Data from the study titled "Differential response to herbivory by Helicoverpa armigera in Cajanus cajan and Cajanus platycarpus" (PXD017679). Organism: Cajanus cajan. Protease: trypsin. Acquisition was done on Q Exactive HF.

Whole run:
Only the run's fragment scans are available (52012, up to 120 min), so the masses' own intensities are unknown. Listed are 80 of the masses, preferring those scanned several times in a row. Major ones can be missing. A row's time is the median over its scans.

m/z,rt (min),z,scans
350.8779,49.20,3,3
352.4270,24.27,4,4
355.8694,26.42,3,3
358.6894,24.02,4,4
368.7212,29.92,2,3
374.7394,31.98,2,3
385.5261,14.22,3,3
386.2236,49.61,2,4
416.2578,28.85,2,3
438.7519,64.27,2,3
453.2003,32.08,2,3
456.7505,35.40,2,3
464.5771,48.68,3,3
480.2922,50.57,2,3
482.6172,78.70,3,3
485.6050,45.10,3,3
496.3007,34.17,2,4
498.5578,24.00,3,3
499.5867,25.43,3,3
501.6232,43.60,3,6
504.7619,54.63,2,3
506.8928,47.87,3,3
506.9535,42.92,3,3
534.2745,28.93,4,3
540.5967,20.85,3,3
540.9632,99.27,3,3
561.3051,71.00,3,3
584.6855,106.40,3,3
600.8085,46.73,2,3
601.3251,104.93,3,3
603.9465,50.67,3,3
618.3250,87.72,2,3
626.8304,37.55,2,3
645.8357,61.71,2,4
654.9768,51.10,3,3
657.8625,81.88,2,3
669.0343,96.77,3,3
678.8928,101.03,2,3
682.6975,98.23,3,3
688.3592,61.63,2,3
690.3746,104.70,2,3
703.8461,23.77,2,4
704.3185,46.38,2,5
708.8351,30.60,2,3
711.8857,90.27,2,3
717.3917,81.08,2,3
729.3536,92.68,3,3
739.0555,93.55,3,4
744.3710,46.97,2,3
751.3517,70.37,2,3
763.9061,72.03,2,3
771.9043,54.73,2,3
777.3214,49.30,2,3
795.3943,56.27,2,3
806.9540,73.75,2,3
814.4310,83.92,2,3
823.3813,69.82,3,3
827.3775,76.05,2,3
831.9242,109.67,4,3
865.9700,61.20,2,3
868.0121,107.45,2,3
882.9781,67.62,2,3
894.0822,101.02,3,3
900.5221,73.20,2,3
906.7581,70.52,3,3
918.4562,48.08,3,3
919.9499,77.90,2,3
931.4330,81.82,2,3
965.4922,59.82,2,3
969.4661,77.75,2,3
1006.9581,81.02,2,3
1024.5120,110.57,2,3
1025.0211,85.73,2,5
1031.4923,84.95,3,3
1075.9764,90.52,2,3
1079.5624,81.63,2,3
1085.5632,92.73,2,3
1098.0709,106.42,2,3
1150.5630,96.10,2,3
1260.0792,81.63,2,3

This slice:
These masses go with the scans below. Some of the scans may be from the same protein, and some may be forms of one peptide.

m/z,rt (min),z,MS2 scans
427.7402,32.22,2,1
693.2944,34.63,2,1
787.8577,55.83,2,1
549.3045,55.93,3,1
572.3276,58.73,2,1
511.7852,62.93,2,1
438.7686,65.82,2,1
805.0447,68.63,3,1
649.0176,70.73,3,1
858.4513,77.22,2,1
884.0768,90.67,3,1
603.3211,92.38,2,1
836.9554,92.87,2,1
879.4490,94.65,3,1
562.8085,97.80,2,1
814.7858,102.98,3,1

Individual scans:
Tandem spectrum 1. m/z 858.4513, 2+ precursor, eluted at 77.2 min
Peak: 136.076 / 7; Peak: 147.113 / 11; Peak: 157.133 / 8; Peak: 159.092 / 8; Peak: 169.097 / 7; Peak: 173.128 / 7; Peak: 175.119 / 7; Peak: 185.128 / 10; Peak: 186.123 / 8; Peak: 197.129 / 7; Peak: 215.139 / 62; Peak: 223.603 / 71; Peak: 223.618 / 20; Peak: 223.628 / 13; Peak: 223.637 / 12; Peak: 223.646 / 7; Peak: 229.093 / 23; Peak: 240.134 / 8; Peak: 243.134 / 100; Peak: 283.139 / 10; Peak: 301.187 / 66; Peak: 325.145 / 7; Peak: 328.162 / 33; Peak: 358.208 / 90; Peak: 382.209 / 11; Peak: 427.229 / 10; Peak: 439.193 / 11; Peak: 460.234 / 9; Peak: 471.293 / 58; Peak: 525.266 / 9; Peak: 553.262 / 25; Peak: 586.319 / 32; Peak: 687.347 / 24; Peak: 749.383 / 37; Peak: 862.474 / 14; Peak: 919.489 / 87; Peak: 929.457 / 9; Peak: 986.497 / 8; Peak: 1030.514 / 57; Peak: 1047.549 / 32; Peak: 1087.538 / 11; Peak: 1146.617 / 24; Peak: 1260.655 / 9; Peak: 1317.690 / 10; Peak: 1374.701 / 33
Best match: LEVGGNVQGLYDLGPGK
Confidence in the match: 0.99
Fragment assignments: y1 = 147.11, y3 = 301.19, y4 = 358.21, y5 = 471.29, y6 = 586.32, y7 = 749.38, y8 = 862.47, y9 = 919.49, y10 = 1047.55, y11 = 1146.62, y12 = 1260.66, y13 = 1317.69, y14 = 1374.70, b2 = 243.13, y2-H2O = 186.12, y10-NH3 = 1030.51, b6-NH3 = 553.26, a2 = 215.14, int. GGN = 229.09, int. VGGN = 328.16, Y immonium = 136.08

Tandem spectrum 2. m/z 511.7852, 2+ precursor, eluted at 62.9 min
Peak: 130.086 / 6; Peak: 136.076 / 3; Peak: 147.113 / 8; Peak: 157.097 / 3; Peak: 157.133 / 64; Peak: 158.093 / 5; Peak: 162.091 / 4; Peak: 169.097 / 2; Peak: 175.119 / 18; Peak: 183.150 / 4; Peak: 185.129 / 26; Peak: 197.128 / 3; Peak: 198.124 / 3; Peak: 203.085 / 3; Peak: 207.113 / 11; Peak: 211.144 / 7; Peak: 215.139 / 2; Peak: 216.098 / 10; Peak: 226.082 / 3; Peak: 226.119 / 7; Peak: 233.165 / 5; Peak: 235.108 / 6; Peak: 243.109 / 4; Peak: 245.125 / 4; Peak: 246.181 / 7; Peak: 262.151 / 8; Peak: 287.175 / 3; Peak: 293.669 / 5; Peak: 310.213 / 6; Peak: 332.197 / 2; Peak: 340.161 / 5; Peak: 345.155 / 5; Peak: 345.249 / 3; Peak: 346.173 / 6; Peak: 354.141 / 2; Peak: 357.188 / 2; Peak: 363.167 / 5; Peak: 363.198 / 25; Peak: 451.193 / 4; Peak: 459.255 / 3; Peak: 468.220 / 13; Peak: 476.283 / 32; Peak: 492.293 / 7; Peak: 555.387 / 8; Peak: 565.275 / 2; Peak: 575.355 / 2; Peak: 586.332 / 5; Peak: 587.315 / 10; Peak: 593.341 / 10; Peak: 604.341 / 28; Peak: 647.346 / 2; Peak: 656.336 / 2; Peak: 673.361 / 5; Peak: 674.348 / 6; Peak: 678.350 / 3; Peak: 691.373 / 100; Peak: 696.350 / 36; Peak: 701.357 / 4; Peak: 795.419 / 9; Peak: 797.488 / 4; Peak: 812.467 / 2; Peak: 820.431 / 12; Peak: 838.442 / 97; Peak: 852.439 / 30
Best match: ALFSVVSSGR
Confidence in the match: 0.90
Fragment assignments: y1 = 175.12, y6 = 604.34, y7 = 691.37, y8 = 838.44, b2 = 185.13, b3 = 332.20, y1-NH3 = 158.09, y6-H2O = 586.33, y6-NH3 = 587.32, y6-H2O 2+ = 293.67, y7-H2O = 673.36, y7-NH3 = 674.35, y8-H2O = 820.43, a2 = 157.13, int. FS-CO = 207.11, int. FS = 235.11

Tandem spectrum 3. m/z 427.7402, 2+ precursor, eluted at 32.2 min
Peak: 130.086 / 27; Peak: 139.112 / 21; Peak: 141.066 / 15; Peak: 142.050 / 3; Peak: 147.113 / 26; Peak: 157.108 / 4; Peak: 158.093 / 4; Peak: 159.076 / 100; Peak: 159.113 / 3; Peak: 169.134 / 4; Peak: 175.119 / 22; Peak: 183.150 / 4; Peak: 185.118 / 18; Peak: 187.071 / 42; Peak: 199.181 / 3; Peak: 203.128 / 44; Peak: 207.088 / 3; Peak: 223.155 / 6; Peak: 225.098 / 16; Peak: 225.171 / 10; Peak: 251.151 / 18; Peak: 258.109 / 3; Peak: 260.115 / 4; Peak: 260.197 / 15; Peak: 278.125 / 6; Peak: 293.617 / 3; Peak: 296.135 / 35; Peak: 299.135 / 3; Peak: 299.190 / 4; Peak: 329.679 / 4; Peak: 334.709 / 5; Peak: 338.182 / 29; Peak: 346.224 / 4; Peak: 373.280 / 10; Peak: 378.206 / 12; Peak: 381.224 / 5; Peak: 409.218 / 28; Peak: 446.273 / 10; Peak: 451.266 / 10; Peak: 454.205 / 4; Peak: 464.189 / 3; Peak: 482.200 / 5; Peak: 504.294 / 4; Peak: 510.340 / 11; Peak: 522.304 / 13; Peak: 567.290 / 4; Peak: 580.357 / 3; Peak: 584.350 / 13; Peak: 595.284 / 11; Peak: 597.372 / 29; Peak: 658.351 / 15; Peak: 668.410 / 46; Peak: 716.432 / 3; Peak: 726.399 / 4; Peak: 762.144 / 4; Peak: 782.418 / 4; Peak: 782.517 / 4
Best match: DAASHLLK
Confidence in the match: 0.99
Fragment assignments: y1 = 147.11, y2 = 260.20, y3 = 373.28, y4 = 510.34, y5 = 597.37, y5 2+ = 299.19, y6 = 668.41, y6 2+ = 334.71, b2 = 187.07, b3 = 258.11, b5 = 482.20, b6 = 595.28, y1-NH3 = 130.09, b5-H2O = 464.19, a2 = 159.08, a5 = 454.21, a6 = 567.29, int. SH-H2O = 207.09, int. HL-CO = 223.16, int. SH = 225.10, int. HL = 251.15, int. ASH-H2O = 278.13, int. ASH = 296.14, int. SHL = 338.18, int. ASHL = 409.22, int. SHLL = 451.27

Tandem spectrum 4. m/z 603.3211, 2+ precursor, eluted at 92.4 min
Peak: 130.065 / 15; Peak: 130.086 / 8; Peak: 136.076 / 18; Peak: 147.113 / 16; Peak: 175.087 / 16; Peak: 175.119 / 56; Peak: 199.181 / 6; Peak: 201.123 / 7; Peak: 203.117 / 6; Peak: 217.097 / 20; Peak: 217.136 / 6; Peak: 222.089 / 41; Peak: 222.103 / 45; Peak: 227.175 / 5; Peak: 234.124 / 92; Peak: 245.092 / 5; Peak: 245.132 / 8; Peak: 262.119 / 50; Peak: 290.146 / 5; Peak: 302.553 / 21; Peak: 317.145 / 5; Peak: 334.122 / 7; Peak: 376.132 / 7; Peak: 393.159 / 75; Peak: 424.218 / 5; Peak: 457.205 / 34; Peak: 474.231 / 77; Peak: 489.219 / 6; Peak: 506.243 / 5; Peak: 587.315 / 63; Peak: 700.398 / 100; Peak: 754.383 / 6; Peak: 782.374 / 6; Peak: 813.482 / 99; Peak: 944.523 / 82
Best match: NFMLLLPSDR
Confidence in the match: 0.99
Fragment assignments: y1 = 175.12, y2 = 290.15, y4 = 474.23, y5 = 587.32, y6 = 700.40, y7 = 813.48, y8 = 944.52, b2 = 262.12, b3 = 393.16, b4 = 506.24, y4-NH3 = 457.21, b2-NH3 = 245.09, b3-NH3 = 376.13, b4-NH3 = 489.22, a2 = 234.12, int. LL-CO = 199.18, int. ML-CO = 217.14, int. LL = 227.18, int. ML = 245.13

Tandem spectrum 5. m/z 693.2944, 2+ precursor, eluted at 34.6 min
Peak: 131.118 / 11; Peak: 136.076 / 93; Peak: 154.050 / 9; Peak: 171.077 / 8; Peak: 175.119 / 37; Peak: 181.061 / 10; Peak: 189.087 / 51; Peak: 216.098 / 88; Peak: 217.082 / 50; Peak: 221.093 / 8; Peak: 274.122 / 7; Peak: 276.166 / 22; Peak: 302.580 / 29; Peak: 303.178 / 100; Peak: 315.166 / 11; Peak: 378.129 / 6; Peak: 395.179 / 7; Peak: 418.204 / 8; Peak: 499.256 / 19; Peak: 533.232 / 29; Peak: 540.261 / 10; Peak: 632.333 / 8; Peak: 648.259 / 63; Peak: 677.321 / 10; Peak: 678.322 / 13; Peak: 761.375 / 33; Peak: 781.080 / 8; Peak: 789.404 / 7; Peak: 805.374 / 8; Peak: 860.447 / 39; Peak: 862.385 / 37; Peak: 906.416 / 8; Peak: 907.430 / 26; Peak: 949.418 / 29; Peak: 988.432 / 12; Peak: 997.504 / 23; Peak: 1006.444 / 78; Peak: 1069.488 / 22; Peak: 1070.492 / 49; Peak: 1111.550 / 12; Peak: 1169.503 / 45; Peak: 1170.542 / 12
Best match: SEYGSTLDDDQR
Confidence in the match: 0.99
Fragment assignments: y1 = 175.12, y2 = 303.18, y3 = 418.20, y4 = 533.23, y5 = 648.26, y7 = 862.39, y8 = 949.42, y9 = 1006.44, y10 = 1169.50, b2 = 217.08, y9-H2O = 988.43, a2 = 189.09, int. YG = 221.09, Y immonium = 136.08

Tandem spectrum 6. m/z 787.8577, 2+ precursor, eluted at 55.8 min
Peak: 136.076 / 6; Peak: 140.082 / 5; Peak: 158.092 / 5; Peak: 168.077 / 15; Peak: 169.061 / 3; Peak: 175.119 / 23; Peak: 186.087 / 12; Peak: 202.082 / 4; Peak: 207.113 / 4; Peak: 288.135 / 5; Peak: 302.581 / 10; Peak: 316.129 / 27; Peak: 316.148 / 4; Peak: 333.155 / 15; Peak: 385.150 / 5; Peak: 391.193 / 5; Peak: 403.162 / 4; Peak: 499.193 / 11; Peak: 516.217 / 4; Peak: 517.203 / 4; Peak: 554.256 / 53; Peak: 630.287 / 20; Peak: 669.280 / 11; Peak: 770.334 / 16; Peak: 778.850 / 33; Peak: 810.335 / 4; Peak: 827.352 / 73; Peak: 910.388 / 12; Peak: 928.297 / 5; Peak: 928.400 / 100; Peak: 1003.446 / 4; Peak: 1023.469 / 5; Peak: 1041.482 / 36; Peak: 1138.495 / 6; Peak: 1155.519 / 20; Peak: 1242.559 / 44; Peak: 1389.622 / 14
Best match: QGFSNLTGTDYSER
Confidence in the match: 0.99
Fragment assignments: y1 = 175.12, y3 = 391.19, y4 = 554.26, y5 = 669.28, y6 = 770.33, y7 = 827.35, y8 = 928.40, y9 = 1041.48, y10 = 1155.52, y11 = 1242.56, y12 = 1389.62, b2 = 186.09, b3 = 333.16, y8-H2O = 910.39, y9-H2O = 1023.47, y10-NH3 = 1138.50, b2-H2O = 168.08, b2-NH3 = 169.06, b3-NH3 = 316.13, b4-NH3 = 403.16, b5-H2O = 516.22, b5-NH3 = 517.20, b6-NH3 = 630.29, b10-H2O = 1003.45, a2 = 158.09, precursor-H2O 2+ = 778.85, int. SN = 202.08, Y immonium = 136.08

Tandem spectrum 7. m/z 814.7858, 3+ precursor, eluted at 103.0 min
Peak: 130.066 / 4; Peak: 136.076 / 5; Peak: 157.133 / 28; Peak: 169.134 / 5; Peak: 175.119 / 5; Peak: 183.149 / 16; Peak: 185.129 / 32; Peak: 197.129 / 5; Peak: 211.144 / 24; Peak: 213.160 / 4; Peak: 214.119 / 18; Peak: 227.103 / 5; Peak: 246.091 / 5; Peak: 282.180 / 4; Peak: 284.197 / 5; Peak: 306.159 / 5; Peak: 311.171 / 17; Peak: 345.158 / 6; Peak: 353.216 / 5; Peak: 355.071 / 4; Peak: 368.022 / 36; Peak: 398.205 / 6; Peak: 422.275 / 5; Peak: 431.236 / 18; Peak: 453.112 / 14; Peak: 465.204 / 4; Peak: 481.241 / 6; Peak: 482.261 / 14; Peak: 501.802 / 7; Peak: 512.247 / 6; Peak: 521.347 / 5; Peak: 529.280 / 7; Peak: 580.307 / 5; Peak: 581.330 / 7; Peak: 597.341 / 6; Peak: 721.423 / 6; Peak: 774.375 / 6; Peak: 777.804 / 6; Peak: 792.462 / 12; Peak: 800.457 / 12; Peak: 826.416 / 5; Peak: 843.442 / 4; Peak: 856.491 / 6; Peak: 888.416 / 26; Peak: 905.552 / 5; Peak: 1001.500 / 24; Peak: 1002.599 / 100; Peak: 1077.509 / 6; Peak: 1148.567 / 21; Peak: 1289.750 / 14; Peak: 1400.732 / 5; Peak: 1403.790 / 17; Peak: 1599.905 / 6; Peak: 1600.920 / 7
Best match: unidentified

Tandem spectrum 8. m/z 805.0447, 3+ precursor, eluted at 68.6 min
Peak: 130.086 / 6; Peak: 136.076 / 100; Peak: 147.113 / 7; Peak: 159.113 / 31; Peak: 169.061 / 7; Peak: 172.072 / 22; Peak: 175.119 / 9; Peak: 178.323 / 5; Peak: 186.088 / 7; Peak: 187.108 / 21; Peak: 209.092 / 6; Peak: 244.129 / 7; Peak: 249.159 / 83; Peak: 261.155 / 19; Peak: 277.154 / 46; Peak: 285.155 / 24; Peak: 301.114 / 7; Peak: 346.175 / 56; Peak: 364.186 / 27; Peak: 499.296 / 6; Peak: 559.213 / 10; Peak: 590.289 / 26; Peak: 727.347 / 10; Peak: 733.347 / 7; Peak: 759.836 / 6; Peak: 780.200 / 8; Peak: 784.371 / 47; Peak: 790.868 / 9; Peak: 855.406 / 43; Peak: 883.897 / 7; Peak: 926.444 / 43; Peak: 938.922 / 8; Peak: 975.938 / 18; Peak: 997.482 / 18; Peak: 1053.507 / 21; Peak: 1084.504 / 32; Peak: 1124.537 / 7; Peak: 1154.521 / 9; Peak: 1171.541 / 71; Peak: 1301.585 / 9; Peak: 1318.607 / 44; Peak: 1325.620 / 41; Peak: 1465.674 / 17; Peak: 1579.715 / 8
Best match: LYSVGQGENFFSSAAAGHNSQNK
Confidence in the match: 0.99
Fragment assignments: y1 = 147.11, y2 = 261.16, y5 = 590.29, y6 = 727.35, y7 = 784.37, y8 = 855.41, y9 = 926.44, y10 = 997.48, y11 = 1084.50, y12 = 1171.54, y13 = 1318.61, y14 = 1465.67, y14 2+ = 733.35, y15 = 1579.72, y19 2+ = 975.94, b2 = 277.15, b3 = 364.19, y1-NH3 = 130.09, y2-NH3 = 244.13, y12-NH3 = 1154.52, y13-NH3 = 1301.59, y18-NH3 2+ = 938.92, b3-H2O = 346.18, a2 = 249.16, int. SV-CO = 159.11, int. GQ = 186.09, int. SV = 187.11, int. VGQ = 285.16, int. GEN = 301.11, Y immonium = 136.08

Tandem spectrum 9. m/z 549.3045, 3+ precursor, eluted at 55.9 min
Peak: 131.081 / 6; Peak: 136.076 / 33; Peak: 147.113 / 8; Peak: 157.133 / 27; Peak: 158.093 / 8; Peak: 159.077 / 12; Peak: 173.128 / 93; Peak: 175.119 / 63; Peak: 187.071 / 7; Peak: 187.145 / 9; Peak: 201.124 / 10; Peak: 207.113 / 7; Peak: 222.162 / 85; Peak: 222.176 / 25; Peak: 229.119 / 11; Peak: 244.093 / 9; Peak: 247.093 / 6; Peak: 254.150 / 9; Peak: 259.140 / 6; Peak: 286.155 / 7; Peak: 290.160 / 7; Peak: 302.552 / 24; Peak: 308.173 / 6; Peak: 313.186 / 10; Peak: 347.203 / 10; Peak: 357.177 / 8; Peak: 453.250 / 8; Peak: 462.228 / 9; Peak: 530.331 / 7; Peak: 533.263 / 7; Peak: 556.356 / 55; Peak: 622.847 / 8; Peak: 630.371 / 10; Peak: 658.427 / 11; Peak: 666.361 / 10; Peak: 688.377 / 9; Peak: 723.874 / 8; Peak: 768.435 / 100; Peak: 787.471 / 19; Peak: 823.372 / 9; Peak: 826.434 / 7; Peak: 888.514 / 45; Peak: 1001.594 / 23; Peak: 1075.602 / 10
Best match: GTLDAIGLHPDGPVKR
Confidence in the match: 0.90
Fragment assignments: y1 = 175.12, y5 = 556.36, y7 = 768.44, y8 2+ = 453.25, y10 = 1075.60, y12 2+ = 630.37, b2 = 159.08, y1-NH3 = 158.09, b3-H2O = 254.15, a2 = 131.08, int. GLH = 308.17, int. DAIG = 357.18
Another precursor seems to contribute: SIDSGGELTEKEIIR, charge 3, m/z 549.63; its peaks: b2 = 201.12, y4 = 530.33, y5 = 658.43, y6 = 787.47, y7 = 888.51, y8 = 1001.59

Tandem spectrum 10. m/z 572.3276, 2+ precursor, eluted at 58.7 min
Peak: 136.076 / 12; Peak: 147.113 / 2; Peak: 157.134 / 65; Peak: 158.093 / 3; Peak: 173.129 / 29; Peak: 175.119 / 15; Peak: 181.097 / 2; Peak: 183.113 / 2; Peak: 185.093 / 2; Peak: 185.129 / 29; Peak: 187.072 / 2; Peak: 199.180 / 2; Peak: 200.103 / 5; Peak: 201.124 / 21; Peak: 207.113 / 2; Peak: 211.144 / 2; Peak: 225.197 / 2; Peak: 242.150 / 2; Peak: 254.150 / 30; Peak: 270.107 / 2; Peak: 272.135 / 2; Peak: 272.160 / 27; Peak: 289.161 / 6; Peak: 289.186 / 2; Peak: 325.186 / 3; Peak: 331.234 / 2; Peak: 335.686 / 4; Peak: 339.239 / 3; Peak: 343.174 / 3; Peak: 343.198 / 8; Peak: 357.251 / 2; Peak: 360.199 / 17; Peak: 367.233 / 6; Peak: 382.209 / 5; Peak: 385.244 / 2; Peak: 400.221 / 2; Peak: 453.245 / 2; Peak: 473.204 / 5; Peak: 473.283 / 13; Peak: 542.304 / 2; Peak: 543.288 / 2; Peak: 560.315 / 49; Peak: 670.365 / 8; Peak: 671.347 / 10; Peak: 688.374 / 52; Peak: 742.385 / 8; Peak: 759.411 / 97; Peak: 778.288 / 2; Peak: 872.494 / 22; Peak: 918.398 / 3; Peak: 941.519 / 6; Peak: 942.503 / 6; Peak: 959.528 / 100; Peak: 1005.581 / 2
Best match: AISLAQSLANR
Confidence in the match: 0.99
Fragment assignments: y1 = 175.12, y2 = 289.16, y3 = 360.20, y4 = 473.28, y5 = 560.32, y6 = 688.37, y7 = 759.41, y8 = 872.49, y9 = 959.53, b2 = 185.13, b3 = 272.16, b4 = 385.24, y1-NH3 = 158.09, y2-NH3 = 272.14, y3-NH3 = 343.17, y5-H2O = 542.30, y5-NH3 = 543.29, y6-H2O = 670.37, y6-NH3 = 671.35, y6-H2O 2+ = 335.69, y7-NH3 = 742.39, y9-H2O = 941.52, y9-NH3 = 942.50, b3-H2O = 254.15, b4-H2O = 367.23, a2 = 157.13, a4 = 357.25, int. IS-CO = 173.13, int. IS-H2O = 183.11, int. AQ = 200.10, int. IS = 201.12, int. SLAQ = 400.22

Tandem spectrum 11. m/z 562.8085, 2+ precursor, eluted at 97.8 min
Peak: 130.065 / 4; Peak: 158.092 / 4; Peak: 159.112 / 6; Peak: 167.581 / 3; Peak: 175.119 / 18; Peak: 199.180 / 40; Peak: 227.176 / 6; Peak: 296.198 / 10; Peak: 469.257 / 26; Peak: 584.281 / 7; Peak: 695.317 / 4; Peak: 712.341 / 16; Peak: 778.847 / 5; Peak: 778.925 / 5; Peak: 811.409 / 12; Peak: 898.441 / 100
Best match: LISVQDFFR
Confidence in the match: 0.99
Fragment assignments: y1 = 175.12, y3 = 469.26, y4 = 584.28, y5 = 712.34, y6 = 811.41, y7 = 898.44, b2 = 227.18, y1-NH3 = 158.09, y5-NH3 = 695.32, b3-H2O = 296.20, a2 = 199.18

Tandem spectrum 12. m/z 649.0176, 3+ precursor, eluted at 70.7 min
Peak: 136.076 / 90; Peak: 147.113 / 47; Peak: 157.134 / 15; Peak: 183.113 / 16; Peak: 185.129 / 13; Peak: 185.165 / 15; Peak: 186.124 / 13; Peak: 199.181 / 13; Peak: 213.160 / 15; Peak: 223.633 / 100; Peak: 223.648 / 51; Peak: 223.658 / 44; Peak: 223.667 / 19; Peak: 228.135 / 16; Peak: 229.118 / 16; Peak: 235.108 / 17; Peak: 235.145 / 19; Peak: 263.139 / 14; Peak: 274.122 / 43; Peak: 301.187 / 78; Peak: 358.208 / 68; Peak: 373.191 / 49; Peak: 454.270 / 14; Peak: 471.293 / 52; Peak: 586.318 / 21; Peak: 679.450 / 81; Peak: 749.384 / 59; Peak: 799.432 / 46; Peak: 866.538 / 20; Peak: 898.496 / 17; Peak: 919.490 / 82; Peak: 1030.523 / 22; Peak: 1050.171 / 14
Relative to scan 1, the neutral mass is about 229.14 Da heavier. The peaks in common include that scan's y1, y3, y4, y5, y6, y7 and y9.
Best match: TKLEVGGNVQGLYDLGPGK
Confidence in the match: 0.99
Fragment assignments: y1 = 147.11, y3 = 301.19, y4 = 358.21, y5 = 471.29, y6 = 586.32, y7 = 749.38, y9 = 919.49, b8 = 799.43, b9 = 898.50, y2-H2O = 186.12, y10-NH3 = 1030.52, b4-H2O = 454.27, int. VQ = 228.14, int. EV = 229.12, Y immonium = 136.08

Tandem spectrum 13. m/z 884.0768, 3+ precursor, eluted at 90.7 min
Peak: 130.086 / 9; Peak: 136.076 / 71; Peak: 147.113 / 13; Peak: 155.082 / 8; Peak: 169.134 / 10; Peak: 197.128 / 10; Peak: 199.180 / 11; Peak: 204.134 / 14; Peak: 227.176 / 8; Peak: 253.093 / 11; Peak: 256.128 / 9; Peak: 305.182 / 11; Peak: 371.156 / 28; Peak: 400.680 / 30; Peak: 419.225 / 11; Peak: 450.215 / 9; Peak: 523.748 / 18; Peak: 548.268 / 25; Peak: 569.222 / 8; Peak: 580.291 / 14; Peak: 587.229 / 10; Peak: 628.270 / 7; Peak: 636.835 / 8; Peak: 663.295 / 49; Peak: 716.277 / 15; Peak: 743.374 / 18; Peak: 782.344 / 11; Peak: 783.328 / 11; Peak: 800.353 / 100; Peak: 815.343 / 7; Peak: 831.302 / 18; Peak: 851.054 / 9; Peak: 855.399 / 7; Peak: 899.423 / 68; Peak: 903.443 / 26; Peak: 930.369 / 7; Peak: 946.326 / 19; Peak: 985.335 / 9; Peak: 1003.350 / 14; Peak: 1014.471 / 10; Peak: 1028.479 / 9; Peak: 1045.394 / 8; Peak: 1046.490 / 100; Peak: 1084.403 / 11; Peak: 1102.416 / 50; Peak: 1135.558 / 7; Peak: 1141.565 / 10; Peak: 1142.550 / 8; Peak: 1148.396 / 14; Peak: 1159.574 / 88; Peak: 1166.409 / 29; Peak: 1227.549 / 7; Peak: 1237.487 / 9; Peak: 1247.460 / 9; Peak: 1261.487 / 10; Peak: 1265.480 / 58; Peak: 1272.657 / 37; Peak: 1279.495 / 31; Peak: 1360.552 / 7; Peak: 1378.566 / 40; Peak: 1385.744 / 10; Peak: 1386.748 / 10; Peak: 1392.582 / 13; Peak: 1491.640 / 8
Best match: VPGTDSEEDDGYLILFVHDENTGK
Confidence in the match: 0.95
Fragment assignments: y1 = 147.11, y2 = 204.13, y3 = 305.18, y4 = 419.23, y5 = 548.27, y6 = 663.30, y7 = 800.35, y7 2+ = 400.68, y8 = 899.42, y8 2+ = 450.22, y9 = 1046.49, y9 2+ = 523.75, y10 = 1159.57, y10 2+ = 580.29, y11 = 1272.66, y11 2+ = 636.84, y12 = 1385.74, y22 2+ = 1227.55, y23 3+ = 851.05, b2 = 197.13, b8 = 815.34, b9 = 930.37, b10 = 1045.39, b11 = 1102.42, b12 = 1265.48, b13 = 1378.57, b14 = 1491.64, y1-NH3 = 130.09, y7-H2O = 782.34, y7-NH3 = 783.33, y9-H2O = 1028.48, y10-H2O = 1141.57, y10-NH3 = 1142.55, b11-H2O = 1084.40, b12-H2O = 1247.46, b13-H2O = 1360.55, a2 = 169.13, a12 = 1237.49, int. PG = 155.08, int. LI-CO = 199.18, int. LI = 227.18, int. HD = 253.09, int. PGT = 256.13, int. PGTD = 371.16, int. PGTDSE = 587.23, Y immonium = 136.08, y12 isotope = 1386.75

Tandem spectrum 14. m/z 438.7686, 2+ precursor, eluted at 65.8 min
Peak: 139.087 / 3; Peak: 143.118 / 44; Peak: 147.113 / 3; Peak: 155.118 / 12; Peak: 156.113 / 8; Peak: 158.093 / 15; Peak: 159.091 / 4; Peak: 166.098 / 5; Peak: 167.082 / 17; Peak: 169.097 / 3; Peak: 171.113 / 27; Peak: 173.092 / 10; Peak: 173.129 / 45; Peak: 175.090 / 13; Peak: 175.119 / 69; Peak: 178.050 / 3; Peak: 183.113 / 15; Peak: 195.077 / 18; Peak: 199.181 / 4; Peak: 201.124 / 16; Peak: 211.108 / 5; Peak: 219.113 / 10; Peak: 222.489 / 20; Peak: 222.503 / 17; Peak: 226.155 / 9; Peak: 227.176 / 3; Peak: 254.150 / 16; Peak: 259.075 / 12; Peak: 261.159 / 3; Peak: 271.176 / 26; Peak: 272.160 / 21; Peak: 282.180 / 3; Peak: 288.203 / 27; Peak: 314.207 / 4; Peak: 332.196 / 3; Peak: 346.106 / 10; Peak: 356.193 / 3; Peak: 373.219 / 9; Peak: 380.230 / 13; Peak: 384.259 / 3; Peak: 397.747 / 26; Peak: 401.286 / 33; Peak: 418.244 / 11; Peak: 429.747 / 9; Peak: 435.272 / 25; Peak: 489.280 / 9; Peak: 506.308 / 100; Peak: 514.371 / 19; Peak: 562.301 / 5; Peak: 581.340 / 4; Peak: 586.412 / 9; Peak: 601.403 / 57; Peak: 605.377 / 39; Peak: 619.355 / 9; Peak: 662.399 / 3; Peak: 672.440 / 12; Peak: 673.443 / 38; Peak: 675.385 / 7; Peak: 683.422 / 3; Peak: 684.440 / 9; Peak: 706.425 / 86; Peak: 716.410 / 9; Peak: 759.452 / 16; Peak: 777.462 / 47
Best match: VATVAFLR
Confidence in the match: 0.99
Fragment assignments: y1 = 175.12, y2 = 288.20, y3 = 435.27, y4 = 506.31, y5 = 605.38, y6 = 706.43, y7 = 777.46, b2 = 171.11, b3 = 272.16, y1-NH3 = 158.09, y2-NH3 = 271.18, y3-NH3 = 418.24, y4-NH3 = 489.28, y7-H2O = 759.45, y7-H2O 2+ = 380.23, b3-H2O = 254.15, a2 = 143.12, int. AT = 173.09, int. TV-CO = 173.13, int. TV-H2O = 183.11, int. TV = 201.12, int. AF = 219.11, int. FL = 261.16, int. AFL = 332.20

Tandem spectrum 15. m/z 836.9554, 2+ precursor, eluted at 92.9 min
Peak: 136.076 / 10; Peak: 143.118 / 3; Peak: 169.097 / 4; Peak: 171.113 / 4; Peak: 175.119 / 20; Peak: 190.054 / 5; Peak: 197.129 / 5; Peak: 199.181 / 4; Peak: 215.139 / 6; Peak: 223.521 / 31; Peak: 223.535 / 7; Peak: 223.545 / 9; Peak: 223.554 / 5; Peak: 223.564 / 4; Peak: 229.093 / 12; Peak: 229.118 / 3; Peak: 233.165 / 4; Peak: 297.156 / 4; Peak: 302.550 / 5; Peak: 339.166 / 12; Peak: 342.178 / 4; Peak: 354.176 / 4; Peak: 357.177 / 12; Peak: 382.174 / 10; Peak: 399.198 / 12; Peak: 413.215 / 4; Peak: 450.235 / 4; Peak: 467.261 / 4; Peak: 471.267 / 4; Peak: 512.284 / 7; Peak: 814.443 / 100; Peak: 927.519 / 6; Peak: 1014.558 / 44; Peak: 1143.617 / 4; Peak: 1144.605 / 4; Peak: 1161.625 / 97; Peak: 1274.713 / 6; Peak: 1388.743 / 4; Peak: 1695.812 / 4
Best match: VANNIFSIPLSNVER
Confidence in the match: 0.99
Fragment assignments: y1 = 175.12, y7 = 814.44, y8 = 927.52, y9 = 1014.56, y10 = 1161.63, y11 = 1274.71, y12 = 1388.74, b2 = 171.11, b4 = 399.20, b5 = 512.28, y10-H2O = 1143.62, y10-NH3 = 1144.61, b4-NH3 = 382.17, a2 = 143.12, int. NN = 229.09, int. VE = 229.12, int. NNI = 342.18, int. ANNI = 413.22

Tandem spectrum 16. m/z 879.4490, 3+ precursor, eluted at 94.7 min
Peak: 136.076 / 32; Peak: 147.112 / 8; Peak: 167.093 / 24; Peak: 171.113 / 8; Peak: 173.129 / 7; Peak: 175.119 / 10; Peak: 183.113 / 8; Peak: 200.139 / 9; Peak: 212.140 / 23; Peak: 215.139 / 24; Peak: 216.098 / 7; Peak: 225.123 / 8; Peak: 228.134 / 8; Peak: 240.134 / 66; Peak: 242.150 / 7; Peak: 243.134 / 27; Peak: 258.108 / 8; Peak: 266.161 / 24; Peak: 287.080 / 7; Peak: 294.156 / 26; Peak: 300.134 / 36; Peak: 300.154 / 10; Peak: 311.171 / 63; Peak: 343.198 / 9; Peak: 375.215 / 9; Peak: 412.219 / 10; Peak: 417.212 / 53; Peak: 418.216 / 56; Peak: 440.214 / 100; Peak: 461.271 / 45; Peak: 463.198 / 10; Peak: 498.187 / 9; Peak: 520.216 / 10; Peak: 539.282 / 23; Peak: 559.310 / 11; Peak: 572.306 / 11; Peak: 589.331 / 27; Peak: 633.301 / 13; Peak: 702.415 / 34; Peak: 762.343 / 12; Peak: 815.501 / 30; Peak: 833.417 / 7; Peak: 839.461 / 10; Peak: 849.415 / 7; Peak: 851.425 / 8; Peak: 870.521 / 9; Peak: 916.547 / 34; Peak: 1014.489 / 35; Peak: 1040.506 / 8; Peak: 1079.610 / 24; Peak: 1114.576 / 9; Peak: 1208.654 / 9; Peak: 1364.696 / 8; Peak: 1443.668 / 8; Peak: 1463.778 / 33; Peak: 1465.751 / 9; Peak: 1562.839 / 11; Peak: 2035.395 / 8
Best match: no reliable match

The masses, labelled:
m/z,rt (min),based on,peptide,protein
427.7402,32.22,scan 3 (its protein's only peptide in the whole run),DAASHLLK,Uncharacterized protein (A0A151TXG9) (rests on one peptide)
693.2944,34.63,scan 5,SEYGSTLDDDQR,Protein-lysine N-methyltransferase KK1_019616 (A0A151TD67)
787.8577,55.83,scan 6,QGFSNLTGTDYSER,Protein-lysine N-methyltransferase KK1_019616 (A0A151TD67)
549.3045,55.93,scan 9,GTLDAIGLHPDGPVKR,Protein-lysine N-methyltransferase KK1_019616 (A0A151TD67)
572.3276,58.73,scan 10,AISLAQSLANR,Protein-lysine N-methyltransferase KK1_019616 (A0A151TD67)
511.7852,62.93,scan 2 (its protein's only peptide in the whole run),ALFSVVSSGR,Uncharacterized protein (A0A151TKP6) (rests on one peptide)
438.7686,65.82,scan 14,VATVAFLR,Protein-lysine N-methyltransferase KK1_019616 (A0A151TD67)
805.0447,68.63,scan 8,LYSVGQGENFFSSAAAGHNSQNK,Copine-3 (A0A151S2L5)
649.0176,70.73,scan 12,TKLEVGGNVQGLYDLGPGK,"carotenoid 9,10-dioxygenase (A0A151TPR4)"
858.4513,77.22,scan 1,LEVGGNVQGLYDLGPGK,"carotenoid 9,10-dioxygenase (A0A151TPR4)"
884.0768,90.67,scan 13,VPGTDSEEDDGYLILFVHDENTGK,"carotenoid 9,10-dioxygenase (A0A151TPR4)"
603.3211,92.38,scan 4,NFMLLLPSDR,EF-hand domain-containing protein (A0A151U669)
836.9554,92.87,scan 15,VANNIFSIPLSNVER,EF-hand domain-containing protein (A0A151U669)
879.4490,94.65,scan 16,not assigned,-
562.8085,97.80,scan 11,LISVQDFFR,EF-hand domain-containing protein (A0A151U669)
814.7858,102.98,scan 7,not assigned,-

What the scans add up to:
- Scans 1, 12 and 13: 3 peptides of carotenoid 9,10-dioxygenase (KK1_022683, A0A151TPR4). These scans cover residues 446-464 and 475-498 of its 573 residues.
- Scans 4, 11 and 15: 3 peptides of EF-hand domain-containing protein (KK1_007449, A0A151U669). These scans cover residues 290-304, 337-345 and 475-484 of its 788 residues.
- Scans 5, 6, 9, 10 and 14: 5 peptides of Protein-lysine N-methyltransferase KK1_019616 (KK1_019616, A0A151TD67). These scans cover residues 44-55, 183-207, 236-251 and 329-336 of its 337 residues.